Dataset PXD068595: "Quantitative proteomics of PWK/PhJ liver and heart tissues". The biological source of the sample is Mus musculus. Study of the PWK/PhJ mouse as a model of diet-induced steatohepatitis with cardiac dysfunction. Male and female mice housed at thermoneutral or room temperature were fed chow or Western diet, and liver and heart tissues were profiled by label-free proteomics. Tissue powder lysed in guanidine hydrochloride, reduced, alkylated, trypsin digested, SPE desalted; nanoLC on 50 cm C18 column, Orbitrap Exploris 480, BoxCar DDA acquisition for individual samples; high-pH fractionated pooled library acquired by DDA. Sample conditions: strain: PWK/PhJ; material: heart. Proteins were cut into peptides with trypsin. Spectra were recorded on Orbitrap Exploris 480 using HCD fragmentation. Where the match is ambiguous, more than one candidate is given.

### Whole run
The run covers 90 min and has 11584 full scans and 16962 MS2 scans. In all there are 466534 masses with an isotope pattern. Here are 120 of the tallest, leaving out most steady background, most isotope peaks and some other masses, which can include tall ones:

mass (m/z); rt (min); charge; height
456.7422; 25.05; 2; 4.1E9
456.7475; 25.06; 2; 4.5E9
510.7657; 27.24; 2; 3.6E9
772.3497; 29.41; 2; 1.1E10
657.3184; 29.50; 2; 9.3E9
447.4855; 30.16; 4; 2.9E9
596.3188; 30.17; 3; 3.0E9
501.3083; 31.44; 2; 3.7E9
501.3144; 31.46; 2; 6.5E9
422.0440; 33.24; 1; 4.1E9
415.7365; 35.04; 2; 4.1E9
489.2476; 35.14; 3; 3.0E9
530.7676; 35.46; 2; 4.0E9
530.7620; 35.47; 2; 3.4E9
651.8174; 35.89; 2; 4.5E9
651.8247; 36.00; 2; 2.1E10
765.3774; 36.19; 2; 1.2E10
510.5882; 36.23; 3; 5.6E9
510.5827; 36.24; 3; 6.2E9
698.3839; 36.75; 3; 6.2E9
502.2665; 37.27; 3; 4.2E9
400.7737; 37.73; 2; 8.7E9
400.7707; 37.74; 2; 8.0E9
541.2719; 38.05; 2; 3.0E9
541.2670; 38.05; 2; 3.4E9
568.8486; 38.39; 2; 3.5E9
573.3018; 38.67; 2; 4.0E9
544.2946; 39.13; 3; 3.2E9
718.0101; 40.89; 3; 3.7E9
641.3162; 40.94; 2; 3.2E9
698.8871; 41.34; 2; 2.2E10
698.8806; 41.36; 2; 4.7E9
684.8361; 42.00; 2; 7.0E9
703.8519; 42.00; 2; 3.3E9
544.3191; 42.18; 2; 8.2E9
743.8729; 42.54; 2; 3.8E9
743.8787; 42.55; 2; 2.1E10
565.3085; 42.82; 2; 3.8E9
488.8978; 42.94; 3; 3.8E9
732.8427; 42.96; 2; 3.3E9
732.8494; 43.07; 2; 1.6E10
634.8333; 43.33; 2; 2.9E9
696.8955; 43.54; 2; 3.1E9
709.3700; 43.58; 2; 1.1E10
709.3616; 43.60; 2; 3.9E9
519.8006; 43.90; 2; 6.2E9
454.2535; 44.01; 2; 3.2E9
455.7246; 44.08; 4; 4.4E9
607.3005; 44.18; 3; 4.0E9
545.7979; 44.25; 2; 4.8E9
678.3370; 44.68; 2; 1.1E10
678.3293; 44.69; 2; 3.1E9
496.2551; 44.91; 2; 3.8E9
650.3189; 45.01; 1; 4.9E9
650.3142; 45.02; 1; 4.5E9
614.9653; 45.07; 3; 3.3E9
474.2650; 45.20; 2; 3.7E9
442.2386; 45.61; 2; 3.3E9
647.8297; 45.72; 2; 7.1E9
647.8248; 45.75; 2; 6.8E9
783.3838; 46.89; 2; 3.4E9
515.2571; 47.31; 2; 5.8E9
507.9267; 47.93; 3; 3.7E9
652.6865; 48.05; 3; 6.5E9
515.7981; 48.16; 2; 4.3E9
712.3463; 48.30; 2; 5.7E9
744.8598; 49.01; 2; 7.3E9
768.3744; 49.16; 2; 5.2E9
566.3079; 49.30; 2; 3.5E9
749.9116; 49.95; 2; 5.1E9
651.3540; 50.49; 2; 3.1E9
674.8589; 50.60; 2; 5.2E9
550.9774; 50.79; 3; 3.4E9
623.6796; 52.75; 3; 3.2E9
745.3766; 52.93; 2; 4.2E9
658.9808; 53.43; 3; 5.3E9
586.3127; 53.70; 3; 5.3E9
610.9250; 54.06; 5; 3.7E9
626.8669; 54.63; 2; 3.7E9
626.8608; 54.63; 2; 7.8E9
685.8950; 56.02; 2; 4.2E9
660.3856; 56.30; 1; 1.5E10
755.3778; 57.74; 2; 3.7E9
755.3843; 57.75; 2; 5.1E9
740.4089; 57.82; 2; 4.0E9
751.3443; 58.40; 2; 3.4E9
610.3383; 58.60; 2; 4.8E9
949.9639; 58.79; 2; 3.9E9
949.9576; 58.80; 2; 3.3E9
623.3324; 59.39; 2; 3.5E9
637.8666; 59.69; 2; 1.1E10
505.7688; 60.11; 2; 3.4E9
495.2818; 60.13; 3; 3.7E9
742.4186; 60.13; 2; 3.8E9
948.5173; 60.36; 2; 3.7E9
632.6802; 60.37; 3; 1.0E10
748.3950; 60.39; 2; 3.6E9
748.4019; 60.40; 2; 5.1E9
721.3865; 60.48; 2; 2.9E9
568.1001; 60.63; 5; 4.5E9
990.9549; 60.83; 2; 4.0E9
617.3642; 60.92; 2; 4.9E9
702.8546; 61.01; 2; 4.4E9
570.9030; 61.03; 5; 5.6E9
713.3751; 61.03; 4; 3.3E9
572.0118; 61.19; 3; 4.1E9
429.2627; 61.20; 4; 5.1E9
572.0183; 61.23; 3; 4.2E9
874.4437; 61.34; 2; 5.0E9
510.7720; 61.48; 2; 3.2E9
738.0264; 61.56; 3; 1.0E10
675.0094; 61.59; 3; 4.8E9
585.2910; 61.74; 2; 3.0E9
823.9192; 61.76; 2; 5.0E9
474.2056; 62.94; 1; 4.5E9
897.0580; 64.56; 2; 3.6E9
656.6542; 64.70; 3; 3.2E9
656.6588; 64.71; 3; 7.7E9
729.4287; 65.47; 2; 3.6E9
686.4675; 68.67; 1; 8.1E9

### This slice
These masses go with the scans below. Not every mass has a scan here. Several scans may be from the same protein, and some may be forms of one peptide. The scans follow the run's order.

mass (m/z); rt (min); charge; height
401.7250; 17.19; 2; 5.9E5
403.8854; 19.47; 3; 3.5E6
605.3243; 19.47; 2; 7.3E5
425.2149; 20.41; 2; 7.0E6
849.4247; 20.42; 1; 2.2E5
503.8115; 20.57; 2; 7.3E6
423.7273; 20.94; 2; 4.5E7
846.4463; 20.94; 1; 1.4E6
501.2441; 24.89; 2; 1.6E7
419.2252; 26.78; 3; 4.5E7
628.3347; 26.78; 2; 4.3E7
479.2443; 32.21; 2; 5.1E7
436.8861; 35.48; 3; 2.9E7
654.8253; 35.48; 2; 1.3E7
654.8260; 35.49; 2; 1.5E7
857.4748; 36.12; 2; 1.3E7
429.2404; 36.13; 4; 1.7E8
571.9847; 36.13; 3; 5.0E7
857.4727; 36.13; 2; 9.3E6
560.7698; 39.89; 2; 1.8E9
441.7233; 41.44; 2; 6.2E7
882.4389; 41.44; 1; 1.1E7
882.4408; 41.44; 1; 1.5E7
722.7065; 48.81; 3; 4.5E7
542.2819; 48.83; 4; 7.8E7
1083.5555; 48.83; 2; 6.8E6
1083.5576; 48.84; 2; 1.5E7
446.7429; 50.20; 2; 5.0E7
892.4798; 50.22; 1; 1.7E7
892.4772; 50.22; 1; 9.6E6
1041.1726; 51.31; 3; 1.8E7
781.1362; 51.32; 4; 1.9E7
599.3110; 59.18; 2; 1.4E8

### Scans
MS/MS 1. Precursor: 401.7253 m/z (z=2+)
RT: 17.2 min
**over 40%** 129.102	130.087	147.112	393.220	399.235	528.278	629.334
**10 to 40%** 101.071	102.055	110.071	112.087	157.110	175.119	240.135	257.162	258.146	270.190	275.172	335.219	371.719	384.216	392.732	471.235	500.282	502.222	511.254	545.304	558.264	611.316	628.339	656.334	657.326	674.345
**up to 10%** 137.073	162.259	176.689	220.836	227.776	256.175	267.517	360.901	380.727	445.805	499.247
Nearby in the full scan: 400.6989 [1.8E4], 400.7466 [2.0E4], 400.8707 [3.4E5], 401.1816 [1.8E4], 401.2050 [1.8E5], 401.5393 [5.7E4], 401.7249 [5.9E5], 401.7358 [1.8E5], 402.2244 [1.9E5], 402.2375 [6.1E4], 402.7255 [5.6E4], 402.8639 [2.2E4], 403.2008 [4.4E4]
Top hit: KQDGVQK
Assignment confidence: highly likely, 90%
Alternatives: none
Fragment annotation: 129.102: y1-H2O, 528.278: b5, 130.087: y1-NH3, 147.112: y1, 500.282: a5, 657.326: y6-NH3, 656.334: b6, 258.146: y2-NH3, 628.339: a6, 257.162: b2, 674.345: y6, 240.135: b2-NH3, 511.254: b5-NH3, 275.172: y2, 101.071: imm(Q)

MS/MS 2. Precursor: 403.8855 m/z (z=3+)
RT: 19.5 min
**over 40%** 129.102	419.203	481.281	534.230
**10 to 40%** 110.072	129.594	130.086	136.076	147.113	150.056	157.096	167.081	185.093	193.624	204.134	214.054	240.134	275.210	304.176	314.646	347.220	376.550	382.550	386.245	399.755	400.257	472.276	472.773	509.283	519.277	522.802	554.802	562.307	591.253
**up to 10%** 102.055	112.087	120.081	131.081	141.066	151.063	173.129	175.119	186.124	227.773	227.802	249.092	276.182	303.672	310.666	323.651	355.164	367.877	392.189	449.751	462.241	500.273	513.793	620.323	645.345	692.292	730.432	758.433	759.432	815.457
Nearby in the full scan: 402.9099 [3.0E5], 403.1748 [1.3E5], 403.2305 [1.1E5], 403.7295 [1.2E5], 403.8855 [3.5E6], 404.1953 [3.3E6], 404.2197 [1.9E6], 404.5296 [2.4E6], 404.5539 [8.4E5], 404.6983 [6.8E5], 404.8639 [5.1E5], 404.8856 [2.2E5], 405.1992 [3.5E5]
Top hit: TM(ox)YNRKPVGK
Assignment confidence: almost certain, 99%
Alternatives: none
Fragment annotation: 129.102: y1-H2O, 481.281: y8++, 130.086: y1-NH3, 147.113: y1, 204.134: y2, 522.802: y9-CH4SO++, 562.307: int. YNRK, 136.076: imm(Y), 400.257: y4, 382.550: precursor-CH4SO+++, 472.773: y8-NH3++, 185.093: b2-CH4SO, 554.802: y9++, 399.755: y7++, 112.087: imm(R-NH3), 186.124: y2-H2O, 249.092: b2

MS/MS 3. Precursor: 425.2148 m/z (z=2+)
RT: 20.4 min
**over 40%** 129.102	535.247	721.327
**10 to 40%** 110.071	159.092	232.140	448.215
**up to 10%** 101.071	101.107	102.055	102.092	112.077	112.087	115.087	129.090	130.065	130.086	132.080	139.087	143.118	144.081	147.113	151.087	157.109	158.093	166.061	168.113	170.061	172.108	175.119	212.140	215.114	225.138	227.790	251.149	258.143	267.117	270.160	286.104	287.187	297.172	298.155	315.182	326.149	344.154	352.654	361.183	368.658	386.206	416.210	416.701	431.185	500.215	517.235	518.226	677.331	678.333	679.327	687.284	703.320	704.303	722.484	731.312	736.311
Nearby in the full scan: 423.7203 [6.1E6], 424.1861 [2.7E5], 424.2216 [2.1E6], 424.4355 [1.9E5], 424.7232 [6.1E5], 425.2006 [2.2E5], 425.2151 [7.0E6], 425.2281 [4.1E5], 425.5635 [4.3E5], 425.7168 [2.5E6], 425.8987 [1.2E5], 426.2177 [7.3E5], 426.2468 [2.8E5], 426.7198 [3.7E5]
Top hit: KWSSEGR
Assignment confidence: almost certain, 99%
Alternatives: none
Fragment annotation: 535.247: y5, 721.327: y6, 159.092: imm(W), 232.140: y2, 448.215: y4, 416.701: precursor-NH3++, 298.155: b2-NH3, 175.119: y1, 101.107: a1, 703.320: y6-H2O, 704.303: y6-NH3, 517.235: y5-H2O, 158.093: y1-NH3, 112.087: imm(R-NH3), 215.114: y2-NH3, 518.226: y5-NH3, 102.055: imm(E), 315.182: b2, 344.154: y3-NH3, 287.187: a2, 352.654: y6-NH3++, 361.183: y3, 431.185: y4-NH3, 416.210: precursor-H2O++, 157.109: y1-H2O, 297.172: b2-H2O

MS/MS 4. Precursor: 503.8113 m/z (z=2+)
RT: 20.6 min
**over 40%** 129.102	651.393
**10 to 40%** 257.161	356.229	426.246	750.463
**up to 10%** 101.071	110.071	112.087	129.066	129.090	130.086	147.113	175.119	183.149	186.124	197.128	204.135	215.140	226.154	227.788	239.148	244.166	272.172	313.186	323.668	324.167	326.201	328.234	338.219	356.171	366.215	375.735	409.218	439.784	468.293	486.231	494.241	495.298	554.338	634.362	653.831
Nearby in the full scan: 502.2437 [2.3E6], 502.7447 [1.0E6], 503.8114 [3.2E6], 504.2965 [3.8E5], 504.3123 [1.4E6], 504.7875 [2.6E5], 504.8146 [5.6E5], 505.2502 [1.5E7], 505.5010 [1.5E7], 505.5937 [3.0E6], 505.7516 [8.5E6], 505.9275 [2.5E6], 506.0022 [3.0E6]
Top hit: AGKVPKPGPR
Assignment confidence: almost certain, 99%
Alternatives: none
Fragment annotation: 651.393: y6, 356.229: b4, 257.161: b3, 750.463: y7, 426.246: y4, 186.124: int. GK, 338.219: b4-H2O, 175.119: y1, 328.234: a4, 409.218: y4-NH3, 226.154: int. PK, 634.362: y6-NH3, 326.201: y6++, 554.338: y5, 272.172: y2, 468.293: y9++, 439.784: y8++, 112.087: imm(R-NH3), 495.298: precursor-NH3++, 129.066: b2, 197.128: int. VP, 239.148: b3-H2O, 375.735: y7++, 101.071: a2

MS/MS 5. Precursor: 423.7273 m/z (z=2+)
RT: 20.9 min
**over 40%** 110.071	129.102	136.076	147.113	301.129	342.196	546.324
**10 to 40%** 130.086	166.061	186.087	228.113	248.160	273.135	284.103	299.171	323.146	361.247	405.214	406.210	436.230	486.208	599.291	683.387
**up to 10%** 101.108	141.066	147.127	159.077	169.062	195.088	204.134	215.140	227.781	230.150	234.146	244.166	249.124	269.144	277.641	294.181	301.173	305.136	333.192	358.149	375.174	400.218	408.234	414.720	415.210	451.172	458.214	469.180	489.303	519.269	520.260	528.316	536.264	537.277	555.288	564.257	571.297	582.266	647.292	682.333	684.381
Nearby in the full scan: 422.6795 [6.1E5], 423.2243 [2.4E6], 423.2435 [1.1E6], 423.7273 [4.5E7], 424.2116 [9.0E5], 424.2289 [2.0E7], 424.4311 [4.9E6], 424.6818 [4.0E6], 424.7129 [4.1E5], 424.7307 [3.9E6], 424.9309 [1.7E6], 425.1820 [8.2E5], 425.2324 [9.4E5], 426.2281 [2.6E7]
Top hit: YHGQLTK
Assignment confidence: almost certain, 99%
Alternatives: none
Fragment annotation: 342.196: y6++, 546.324: y5, 301.129: b2, 147.113: y1, 110.071: imm(H), 136.076: imm(Y), 129.102: y1-H2O, 130.086: y1-NH3, 248.160: y2, 273.135: a2, 186.087: int. GQ, 436.230: int. HGQL, 486.208: b4, 683.387: y6, 299.171: int. GQL, 361.247: y3, 323.146: int. HGQ, 599.291: b5, 333.192: y6-H2O++, 230.150: y2-H2O, 358.149: b3, 195.088: int. HG, 528.316: y5-H2O, 400.218: int. GQLT, 571.297: a5, 458.214: a4, 101.108: imm(K), 682.333: b6-H2O, 469.180: b4-NH3, 489.303: y4, 215.140: int. LT, 582.266: b5-NH3, 415.210: precursor-NH3++, 414.720: precursor-H2O++

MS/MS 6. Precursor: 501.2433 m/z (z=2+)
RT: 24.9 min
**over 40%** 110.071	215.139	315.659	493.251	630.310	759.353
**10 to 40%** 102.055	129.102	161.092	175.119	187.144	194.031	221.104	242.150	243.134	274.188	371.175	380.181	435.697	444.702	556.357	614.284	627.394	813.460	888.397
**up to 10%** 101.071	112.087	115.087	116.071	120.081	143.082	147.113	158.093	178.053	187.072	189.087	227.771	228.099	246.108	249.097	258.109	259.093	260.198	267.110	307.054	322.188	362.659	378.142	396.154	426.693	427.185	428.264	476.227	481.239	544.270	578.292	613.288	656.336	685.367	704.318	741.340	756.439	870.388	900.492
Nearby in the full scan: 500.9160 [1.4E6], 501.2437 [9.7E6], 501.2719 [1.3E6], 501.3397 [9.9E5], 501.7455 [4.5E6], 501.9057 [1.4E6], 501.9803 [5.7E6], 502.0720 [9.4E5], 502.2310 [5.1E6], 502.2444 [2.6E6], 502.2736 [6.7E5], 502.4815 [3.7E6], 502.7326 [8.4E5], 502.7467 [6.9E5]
Top hit: IEEHGNFR
Assignment confidence: almost certain, 99%
Alternatives: none
Fragment annotation: 493.251: y4, 315.659: y5++, 630.310: y5, 759.353: y6, 110.071: imm(H), 215.139: a2, 435.697: y7-H2O++, 888.397: y7, 371.175: y6-H2O++, 243.134: b2, 444.702: y7++, 175.119: y1, 102.055: imm(E), 380.181: y6++, 249.097: int. EH-H2O, 267.110: int. EH, 741.340: y6-H2O, 870.388: y7-H2O, 112.087: imm(R-NH3), 322.188: y2, 476.227: y4-NH3, 378.142: int. EEH-H2O, 396.154: int. EEH, 613.288: y5-NH3, 158.093: y1-NH3, 120.081: imm(F), 259.093: int. EE

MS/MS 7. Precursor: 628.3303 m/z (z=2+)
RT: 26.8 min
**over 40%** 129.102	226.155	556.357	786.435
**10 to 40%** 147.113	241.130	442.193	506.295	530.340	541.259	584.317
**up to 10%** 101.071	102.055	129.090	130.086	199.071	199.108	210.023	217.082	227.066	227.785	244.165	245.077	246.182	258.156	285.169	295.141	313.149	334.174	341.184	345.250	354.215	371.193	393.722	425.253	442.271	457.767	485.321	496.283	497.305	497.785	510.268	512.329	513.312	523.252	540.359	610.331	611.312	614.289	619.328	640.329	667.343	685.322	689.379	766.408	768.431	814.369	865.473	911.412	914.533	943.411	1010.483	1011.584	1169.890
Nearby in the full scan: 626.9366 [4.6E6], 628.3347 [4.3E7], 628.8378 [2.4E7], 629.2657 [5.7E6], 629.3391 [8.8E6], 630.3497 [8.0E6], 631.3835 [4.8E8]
Top hit: EDPKPSQEVVK
Assignment confidence: almost certain, 99%
Alternatives: none
Fragment annotation: 786.435: y7, 129.102: y1-H2O, 506.295: y9++, 147.113: y1, 541.259: int. PSQEV, 442.193: int. PSQE, 246.182: y2, 457.767: y8++, 640.329: int. PSQEVV, 393.722: y7++, 130.086: y1-NH3, 667.343: int. PKPSQE, 619.328: precursor-H2O++, 102.055: a1, 911.412: b8, 689.379: y6, 1011.584: y9, 914.533: y8, 768.431: y7-H2O, 345.250: y3, 245.077: b2, 217.082: a2, 313.149: int. PSQ, 227.066: b2-H2O, 341.184: int. DPK, 1010.483: b9, 497.785: y9-NH3++, 101.071: imm(Q), 295.141: int. PSQ-H2O

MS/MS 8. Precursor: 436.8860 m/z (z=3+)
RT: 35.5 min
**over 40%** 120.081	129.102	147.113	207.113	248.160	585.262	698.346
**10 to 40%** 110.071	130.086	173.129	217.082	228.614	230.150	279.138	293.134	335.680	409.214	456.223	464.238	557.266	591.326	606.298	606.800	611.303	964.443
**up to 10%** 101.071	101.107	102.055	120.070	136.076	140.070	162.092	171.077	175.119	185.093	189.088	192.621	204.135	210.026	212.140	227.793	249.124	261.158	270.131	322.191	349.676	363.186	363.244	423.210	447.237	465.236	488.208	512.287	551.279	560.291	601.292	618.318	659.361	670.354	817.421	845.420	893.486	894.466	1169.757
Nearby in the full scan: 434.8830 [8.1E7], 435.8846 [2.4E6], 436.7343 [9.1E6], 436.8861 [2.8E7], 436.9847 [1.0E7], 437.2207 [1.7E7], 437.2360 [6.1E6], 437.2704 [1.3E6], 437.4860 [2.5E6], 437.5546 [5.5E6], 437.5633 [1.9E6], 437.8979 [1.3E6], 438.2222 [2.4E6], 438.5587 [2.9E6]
Top hit: PSRDELFTDTK
Assignment confidence: almost certain, 99%
Alternatives: none
Fragment annotation: 120.081: imm(F), 248.160: y2, 129.102: y1-H2O, 585.262: b5, 147.113: y1, 698.346: b6, 293.134: b5++, 130.086: y1-NH3, 464.238: y4, 606.800: y10++ M+1, 228.614: b4++, 611.303: y5, 557.266: a5, 230.150: y2-H2O, 217.082: int. TD, 606.298: y10++, 456.223: b4, 349.676: b6++, 363.186: y3, 670.354: a6, 162.092: b3-H2O++, 845.420: b7, 817.421: a7, 185.093: b2, 261.158: int. LF, 488.208: int. SRDE, 102.055: imm(E), 189.088: int. TD-CO, 423.210: b7++, 101.107: imm(K), 249.124: int. FT

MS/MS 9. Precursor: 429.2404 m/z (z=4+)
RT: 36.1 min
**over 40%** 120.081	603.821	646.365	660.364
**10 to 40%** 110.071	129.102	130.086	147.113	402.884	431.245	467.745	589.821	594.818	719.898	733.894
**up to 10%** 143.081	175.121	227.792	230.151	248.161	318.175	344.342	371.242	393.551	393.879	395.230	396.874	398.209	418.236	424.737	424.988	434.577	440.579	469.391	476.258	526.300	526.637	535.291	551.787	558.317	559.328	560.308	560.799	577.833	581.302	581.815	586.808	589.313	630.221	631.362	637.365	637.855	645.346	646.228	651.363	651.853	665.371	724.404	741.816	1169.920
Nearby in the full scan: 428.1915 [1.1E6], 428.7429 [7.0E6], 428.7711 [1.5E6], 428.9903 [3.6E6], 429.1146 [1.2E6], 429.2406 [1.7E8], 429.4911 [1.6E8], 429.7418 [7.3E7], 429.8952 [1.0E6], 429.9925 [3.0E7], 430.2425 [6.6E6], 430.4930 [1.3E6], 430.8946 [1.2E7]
Top hit: HGRTETIRPASIFTK
Assignment confidence: almost certain, 99%
Alternatives: none
Fragment annotation: 120.081: imm(F), 603.821: b11++, 660.364: b12++, 130.086: y1-NH3, 129.102: y1-H2O, 110.071: imm(H), 594.818: b11-H2O++, 402.884: b11+++, 147.113: y1, 733.894: b13++, 467.745: b8-NH3++, 440.579: b12+++, 248.161: y2, 424.988: precursor-NH3++++, 651.363: b12-H2O++, 424.737: precursor-H2O++++, 230.151: y2-H2O, 526.300: y14+++, 476.258: b8++, 395.230: y3, 560.308: b10++, 398.209: b7++, 371.242: int. TIR, 651.853: b12-NH3++, 551.787: b10-NH3++

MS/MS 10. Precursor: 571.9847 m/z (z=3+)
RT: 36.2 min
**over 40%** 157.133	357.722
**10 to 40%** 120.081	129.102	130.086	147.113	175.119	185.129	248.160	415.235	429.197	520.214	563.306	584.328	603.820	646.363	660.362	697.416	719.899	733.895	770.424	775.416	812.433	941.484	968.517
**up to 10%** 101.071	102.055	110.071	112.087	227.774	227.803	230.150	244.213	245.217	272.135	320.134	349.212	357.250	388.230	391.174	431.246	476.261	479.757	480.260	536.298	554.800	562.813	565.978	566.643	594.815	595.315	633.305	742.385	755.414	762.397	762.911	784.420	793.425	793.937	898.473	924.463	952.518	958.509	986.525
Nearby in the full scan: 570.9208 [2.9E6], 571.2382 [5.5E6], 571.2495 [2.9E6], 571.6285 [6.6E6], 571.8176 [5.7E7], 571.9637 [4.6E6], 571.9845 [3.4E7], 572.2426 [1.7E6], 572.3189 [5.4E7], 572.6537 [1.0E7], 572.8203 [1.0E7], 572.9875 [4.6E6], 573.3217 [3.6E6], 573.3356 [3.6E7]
Same neutral mass as scan 9, at another charge and at about the same time. Recurring here: scan 9's b8++, b11++, b12++, b13++, y1 and y2.
Top hit: HGRTETIRPASIFTK
Assignment confidence: highly likely, 90%
Alternatives: none
Fragment annotation: 733.895: b13++, 660.362: b12++, 120.081: imm(F), 147.113: y1, 129.102: y1-H2O, 603.820: b11++, 248.160: y2, 130.086: y1-NH3, 775.416: b14-H2O++, 595.315: b11-H2O++ M+1, 110.071: imm(H), 112.087: imm(R-NH3), 784.420: b14++, 476.261: b8++, 565.978: precursor-H2O+++, 230.150: y2-H2O, 594.815: b11-H2O++, 102.055: imm(E)

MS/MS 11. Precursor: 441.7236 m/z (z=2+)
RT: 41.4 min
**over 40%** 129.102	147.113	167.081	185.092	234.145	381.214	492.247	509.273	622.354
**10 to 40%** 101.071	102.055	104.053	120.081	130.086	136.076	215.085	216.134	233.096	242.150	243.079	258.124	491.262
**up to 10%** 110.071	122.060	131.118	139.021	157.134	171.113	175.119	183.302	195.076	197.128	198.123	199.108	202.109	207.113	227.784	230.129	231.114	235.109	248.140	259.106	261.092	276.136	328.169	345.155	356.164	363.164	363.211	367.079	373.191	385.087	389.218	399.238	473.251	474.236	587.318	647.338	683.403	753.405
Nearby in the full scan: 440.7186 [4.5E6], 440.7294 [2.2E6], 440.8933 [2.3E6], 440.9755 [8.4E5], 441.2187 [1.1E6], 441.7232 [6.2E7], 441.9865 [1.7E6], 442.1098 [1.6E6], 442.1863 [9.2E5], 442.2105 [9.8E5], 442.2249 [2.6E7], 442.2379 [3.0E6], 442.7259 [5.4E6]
Top hit: EMIQFSK
Assignment confidence: almost certain, 99%
Alternatives: none
Fragment annotation: 381.214: y3, 492.247: y4-NH3, 234.145: y2, 147.113: y1, 509.273: y4, 622.354: y5, 129.102: y1-H2O, 491.262: y4-H2O, 233.096: a2, 242.150: int. IQ, 101.071: imm(Q), 130.086: y1-NH3, 102.055: a1, 216.134: y2-H2O, 120.081: imm(F), 104.053: imm(M), 243.079: b2-H2O, 248.140: int. QF-CO, 276.136: int. QF, 261.092: b2, 363.164: int. QFS, 373.191: int. MIQ, 389.218: int. IQF, 207.113: int. FS-CO, 356.164: b3-H2O, 235.109: int. FS, 345.155: int. QFS-H2O

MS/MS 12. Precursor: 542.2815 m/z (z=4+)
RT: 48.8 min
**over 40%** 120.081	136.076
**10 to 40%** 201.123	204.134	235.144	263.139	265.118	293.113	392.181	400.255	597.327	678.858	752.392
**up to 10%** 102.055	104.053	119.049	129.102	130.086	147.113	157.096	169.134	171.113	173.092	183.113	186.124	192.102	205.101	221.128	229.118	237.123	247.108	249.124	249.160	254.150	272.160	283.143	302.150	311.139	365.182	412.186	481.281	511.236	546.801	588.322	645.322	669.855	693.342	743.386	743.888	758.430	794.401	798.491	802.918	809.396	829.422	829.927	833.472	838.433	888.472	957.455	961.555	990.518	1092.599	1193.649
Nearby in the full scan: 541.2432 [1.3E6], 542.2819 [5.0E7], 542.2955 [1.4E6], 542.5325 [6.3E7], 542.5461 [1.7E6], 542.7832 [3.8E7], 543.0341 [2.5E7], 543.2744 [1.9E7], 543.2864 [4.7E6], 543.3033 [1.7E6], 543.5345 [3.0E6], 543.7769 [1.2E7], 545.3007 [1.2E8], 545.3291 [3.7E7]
Compared with scan 2, the neutral mass is about 956.46 Da heavier. Recurring here: scan 2's y1, y2, y4 and y8++.
Top hit: VYEVATFYTMYNRKPVGK
Assignment confidence: almost certain, 99%
Alternatives: none
Fragment annotation: 136.076: imm(Y), 120.081: imm(F), 678.858: y11++, 235.144: a2, 597.327: y10++, 265.118: int. YT, 392.181: b3, 293.113: int. YE, 201.123: int. EV-CO, 204.134: y2, 400.255: y4, 752.392: y12++, 263.139: b2, 961.555: y8, 546.801: y9++, 838.433: y14++, 221.128: int. TF-CO, 129.102: y1-H2O, 802.918: y13++, 1092.599: y9, 1193.649: y10, 794.401: y13-NH3++, 283.143: int. FY-CO, 481.281: y8++, 669.855: y11-H2O++, 798.491: y7, 254.150: int. PVG, 157.096: int. VG, 829.927: y14-NH3++, 229.118: int. EV, 588.322: y10-H2O++, 272.160: int. VAT, 237.123: int. YT-CO, 249.124: int. TF, 173.092: int. AT, 743.888: y12-H2O++ M+1, 412.186: int. TFY, 829.422: y14-H2O++, 743.386: y12-H2O++, 147.113: y1, 104.053: imm(M), 102.055: imm(E), 645.322: b6-H2O, 311.139: int. FY, 247.108: int. YT-H2O, 186.124: y2-H2O, 130.086: y1-NH3, 171.113: int. VA

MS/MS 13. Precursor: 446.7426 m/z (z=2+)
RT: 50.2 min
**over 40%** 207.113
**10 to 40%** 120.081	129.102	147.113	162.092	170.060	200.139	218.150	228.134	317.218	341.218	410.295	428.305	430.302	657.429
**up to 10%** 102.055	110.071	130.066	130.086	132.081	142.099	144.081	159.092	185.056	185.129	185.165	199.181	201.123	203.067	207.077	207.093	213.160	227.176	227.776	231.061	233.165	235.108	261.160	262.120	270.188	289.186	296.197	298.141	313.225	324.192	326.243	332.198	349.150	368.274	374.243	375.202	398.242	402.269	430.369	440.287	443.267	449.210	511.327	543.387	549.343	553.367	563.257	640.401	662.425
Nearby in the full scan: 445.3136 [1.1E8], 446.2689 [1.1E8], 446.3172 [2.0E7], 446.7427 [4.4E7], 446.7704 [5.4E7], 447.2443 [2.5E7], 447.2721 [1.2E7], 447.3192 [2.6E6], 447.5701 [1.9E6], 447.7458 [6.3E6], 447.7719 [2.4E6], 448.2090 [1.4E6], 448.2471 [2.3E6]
Top hit: DDLFLAAK
Assignment confidence: almost certain, 99%
Alternatives: none
Fragment annotation: 120.081: imm(F), 218.150: y2, 147.113: y1, 129.102: y1-H2O, 200.139: y2-H2O, 549.343: y5, 289.186: y3, 130.086: y1-NH3, 231.061: b2, 402.269: y4, 203.067: a2, 662.425: y6, 332.198: int. FLA, 201.123: y2-NH3, 374.243: int. LFL
Probable co-eluting peptide: SFNLIVAK (2+, m/z 446.27): 235.108: b2, 317.218: y3, 349.150: b3, 430.302: y4, 543.387: y5, 657.429: y6

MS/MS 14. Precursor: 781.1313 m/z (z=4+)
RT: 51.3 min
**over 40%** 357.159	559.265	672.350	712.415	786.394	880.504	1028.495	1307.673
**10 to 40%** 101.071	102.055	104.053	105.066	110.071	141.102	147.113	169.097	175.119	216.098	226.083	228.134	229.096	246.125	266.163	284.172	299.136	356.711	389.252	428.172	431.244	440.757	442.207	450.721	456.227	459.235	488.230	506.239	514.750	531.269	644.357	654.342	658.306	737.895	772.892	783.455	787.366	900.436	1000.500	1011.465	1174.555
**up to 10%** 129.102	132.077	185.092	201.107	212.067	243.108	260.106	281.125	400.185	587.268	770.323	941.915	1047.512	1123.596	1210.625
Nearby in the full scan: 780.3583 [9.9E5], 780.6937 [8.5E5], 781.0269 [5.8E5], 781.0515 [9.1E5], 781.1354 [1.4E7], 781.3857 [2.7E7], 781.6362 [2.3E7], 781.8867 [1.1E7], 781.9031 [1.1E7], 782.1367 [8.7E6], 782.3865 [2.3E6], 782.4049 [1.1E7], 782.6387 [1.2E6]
Top hit: MREAALNNQPMQVMAEPSNEPAPALFHK
Assignment confidence: almost certain, 99%
Alternatives: none
Fragment annotation: 880.504: y8, 712.415: y6, 559.265: b5, 357.159: int. QPM, 1307.673: y12, 1028.495: b9, 786.394: b7, 672.350: b6, 900.436: b8, 654.342: y12++, 1000.500: a9, 456.227: int. PMQV, 284.172: y2, 101.071: imm(Q), 110.071: imm(H), 450.721: b8++, 514.750: b9++, 644.357: a6, 356.711: y6++, 431.244: y3, 104.053: imm(M), 506.239: b9-NH3++, 658.306: int. PMQVMA, 299.136: int. PSN, 169.097: int. PA, 1011.465: b9-NH3, 228.134: int. LN, 488.230: b4, 783.455: y7, 102.055: imm(E), 442.207: b8-NH3++, 531.269: a5, 141.102: int. PA-CO, 147.113: y1, 440.757: y8++, 266.163: y2-H2O, 587.268: int. PMQVM, 281.125: int. PSN-H2O, 1047.512: y19++, 243.108: int. NQ, 1123.596: y10, 129.102: y1-H2O, 260.106: int. MQ, 1210.625: y11, 185.092: int. PS

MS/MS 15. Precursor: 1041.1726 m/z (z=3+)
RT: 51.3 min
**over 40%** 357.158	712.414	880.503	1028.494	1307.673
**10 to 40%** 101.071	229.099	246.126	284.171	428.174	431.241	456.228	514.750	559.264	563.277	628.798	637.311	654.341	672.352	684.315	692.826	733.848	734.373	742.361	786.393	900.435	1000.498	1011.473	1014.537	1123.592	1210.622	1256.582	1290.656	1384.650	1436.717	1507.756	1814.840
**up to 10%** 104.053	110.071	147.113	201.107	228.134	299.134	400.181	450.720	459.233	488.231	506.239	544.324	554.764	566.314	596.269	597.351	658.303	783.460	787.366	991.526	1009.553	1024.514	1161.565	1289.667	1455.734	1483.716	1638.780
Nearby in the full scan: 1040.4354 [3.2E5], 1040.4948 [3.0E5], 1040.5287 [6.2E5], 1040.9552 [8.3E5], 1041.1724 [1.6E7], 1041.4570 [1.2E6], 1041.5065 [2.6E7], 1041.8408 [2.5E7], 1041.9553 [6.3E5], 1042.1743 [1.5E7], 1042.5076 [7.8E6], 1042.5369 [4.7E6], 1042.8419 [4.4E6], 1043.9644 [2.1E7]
The same neutral mass as scan 14, at another charge and at about the same time. Recurring here: that scan's y2, y3, y6, y8, y10, y11, y12 and y12++.
Top hit: MREAALNNQPMQVMAEPSNEPAPALFHK
Assignment confidence: almost certain, 99%
Alternatives: none
Fragment annotation: 1028.494: b9, 880.503: y8, 1307.673: y12, 357.158: int. QPM, 712.414: y6, 654.341: y12++, 742.361: b13++, 1000.498: a9, 672.352: b6, 559.264: b5, 692.826: b12++, 900.435: b8, 786.393: b7, 456.228: int. PMQV, 1256.582: b11, 514.750: b9++, 684.315: b12-NH3++, 1507.756: y14, 284.171: y2, 628.798: b11++, 431.241: y3, 563.277: b10++, 1436.717: y13, 229.099: int. PM, 733.848: b13-NH3++, 1210.622: y11, 101.071: imm(Q), 1384.650: b12, 1123.592: y10, 1011.473: b9-NH3, 1814.840: b16, 1290.656: y12-NH3, 299.134: int. PSN, 1483.716: b13, 201.107: int. PM-CO, 110.071: imm(H), 544.324: y4, 1009.553: y9, 228.134: int. LN, 1289.667: y12-H2O, 488.231: b4, 596.269: int. PSNEPA, 658.303: int. PMQVMA, 554.764: b10-NH3++, 506.239: b9-NH3++, 104.053: imm(M), 450.720: b8++, 147.113: y1

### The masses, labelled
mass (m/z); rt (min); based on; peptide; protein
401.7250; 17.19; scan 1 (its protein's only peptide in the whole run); KQDGVQK; Slc23a4 (rests on one peptide)
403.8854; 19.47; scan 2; TM(ox)YNRKPVGK; Ndufv2
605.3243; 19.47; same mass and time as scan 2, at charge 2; TM(ox)YNRKPVGK; Ndufv2
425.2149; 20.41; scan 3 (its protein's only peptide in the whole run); KWSSEGR; Adprhl1 (rests on one peptide)
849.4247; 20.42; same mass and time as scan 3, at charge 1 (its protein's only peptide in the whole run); KWSSEGR; Adprhl1 (rests on one peptide)
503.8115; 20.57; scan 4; AGKVPKPGPR; Ndufv2
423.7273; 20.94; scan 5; YHGQLTK; Cpt2
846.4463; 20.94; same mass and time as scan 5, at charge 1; YHGQLTK; Cpt2
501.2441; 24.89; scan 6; IEEHGNFR; Mup17
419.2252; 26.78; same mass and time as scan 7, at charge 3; EDPKPSQEVVK; Smyd1
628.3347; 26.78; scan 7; EDPKPSQEVVK; Smyd1
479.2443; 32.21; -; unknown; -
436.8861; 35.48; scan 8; PSRDELFTDTK; Cpt2
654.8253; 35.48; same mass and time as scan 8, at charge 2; PSRDELFTDTK; Cpt2
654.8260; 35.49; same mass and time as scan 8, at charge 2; PSRDELFTDTK; Cpt2
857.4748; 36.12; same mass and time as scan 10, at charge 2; HGRTETIRPASIFTK; Cpt2
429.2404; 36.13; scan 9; HGRTETIRPASIFTK; Cpt2
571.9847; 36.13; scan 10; HGRTETIRPASIFTK; Cpt2
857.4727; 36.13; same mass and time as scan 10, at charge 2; HGRTETIRPASIFTK; Cpt2
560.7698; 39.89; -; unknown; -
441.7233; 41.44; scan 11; EMIQFSK; Smyd1
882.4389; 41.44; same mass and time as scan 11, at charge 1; EMIQFSK; Smyd1
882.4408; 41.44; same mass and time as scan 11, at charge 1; EMIQFSK; Smyd1
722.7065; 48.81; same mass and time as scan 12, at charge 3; VYEVATFYTMYNRKPVGK; Ndufv2
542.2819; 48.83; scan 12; VYEVATFYTMYNRKPVGK; Ndufv2
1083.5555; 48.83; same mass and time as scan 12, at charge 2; VYEVATFYTMYNRKPVGK; Ndufv2
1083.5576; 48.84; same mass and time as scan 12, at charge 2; VYEVATFYTMYNRKPVGK; Ndufv2
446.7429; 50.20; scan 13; DDLFLAAK; Smyd1
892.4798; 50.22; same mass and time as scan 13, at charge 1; DDLFLAAK; Smyd1
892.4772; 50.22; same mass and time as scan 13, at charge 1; DDLFLAAK; Smyd1
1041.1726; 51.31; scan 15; MREAALNNQPMQVMAEPSNEPAPALFHK; Smyd1
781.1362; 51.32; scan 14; MREAALNNQPMQVMAEPSNEPAPALFHK; Smyd1
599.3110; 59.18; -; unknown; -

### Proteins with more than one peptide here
- Scans 2, 4 and 12: 3 peptides of NADH dehydrogenase [ubiquinone] flavoprotein 2, mitochondrial (Ndufv2, Q9D6J6). These scans cover residues 111-128 and 209-218 of its 248 residues.
- Scans 5, 8, 9 and 10: 3 peptides of Carnitine O-palmitoyltransferase 2, mitochondrial (Cpt2, P52825). These scans cover residues 229-239, 496-510 and 538-544 of its 658 residues.
- Scans 7, 11, 13, 14 and 15: 4 peptides of Histone-lysine N-methyltransferase Smyd1 (Smyd1, P97443). These scans cover residues 285-310 and 461-488 of its 490 residues.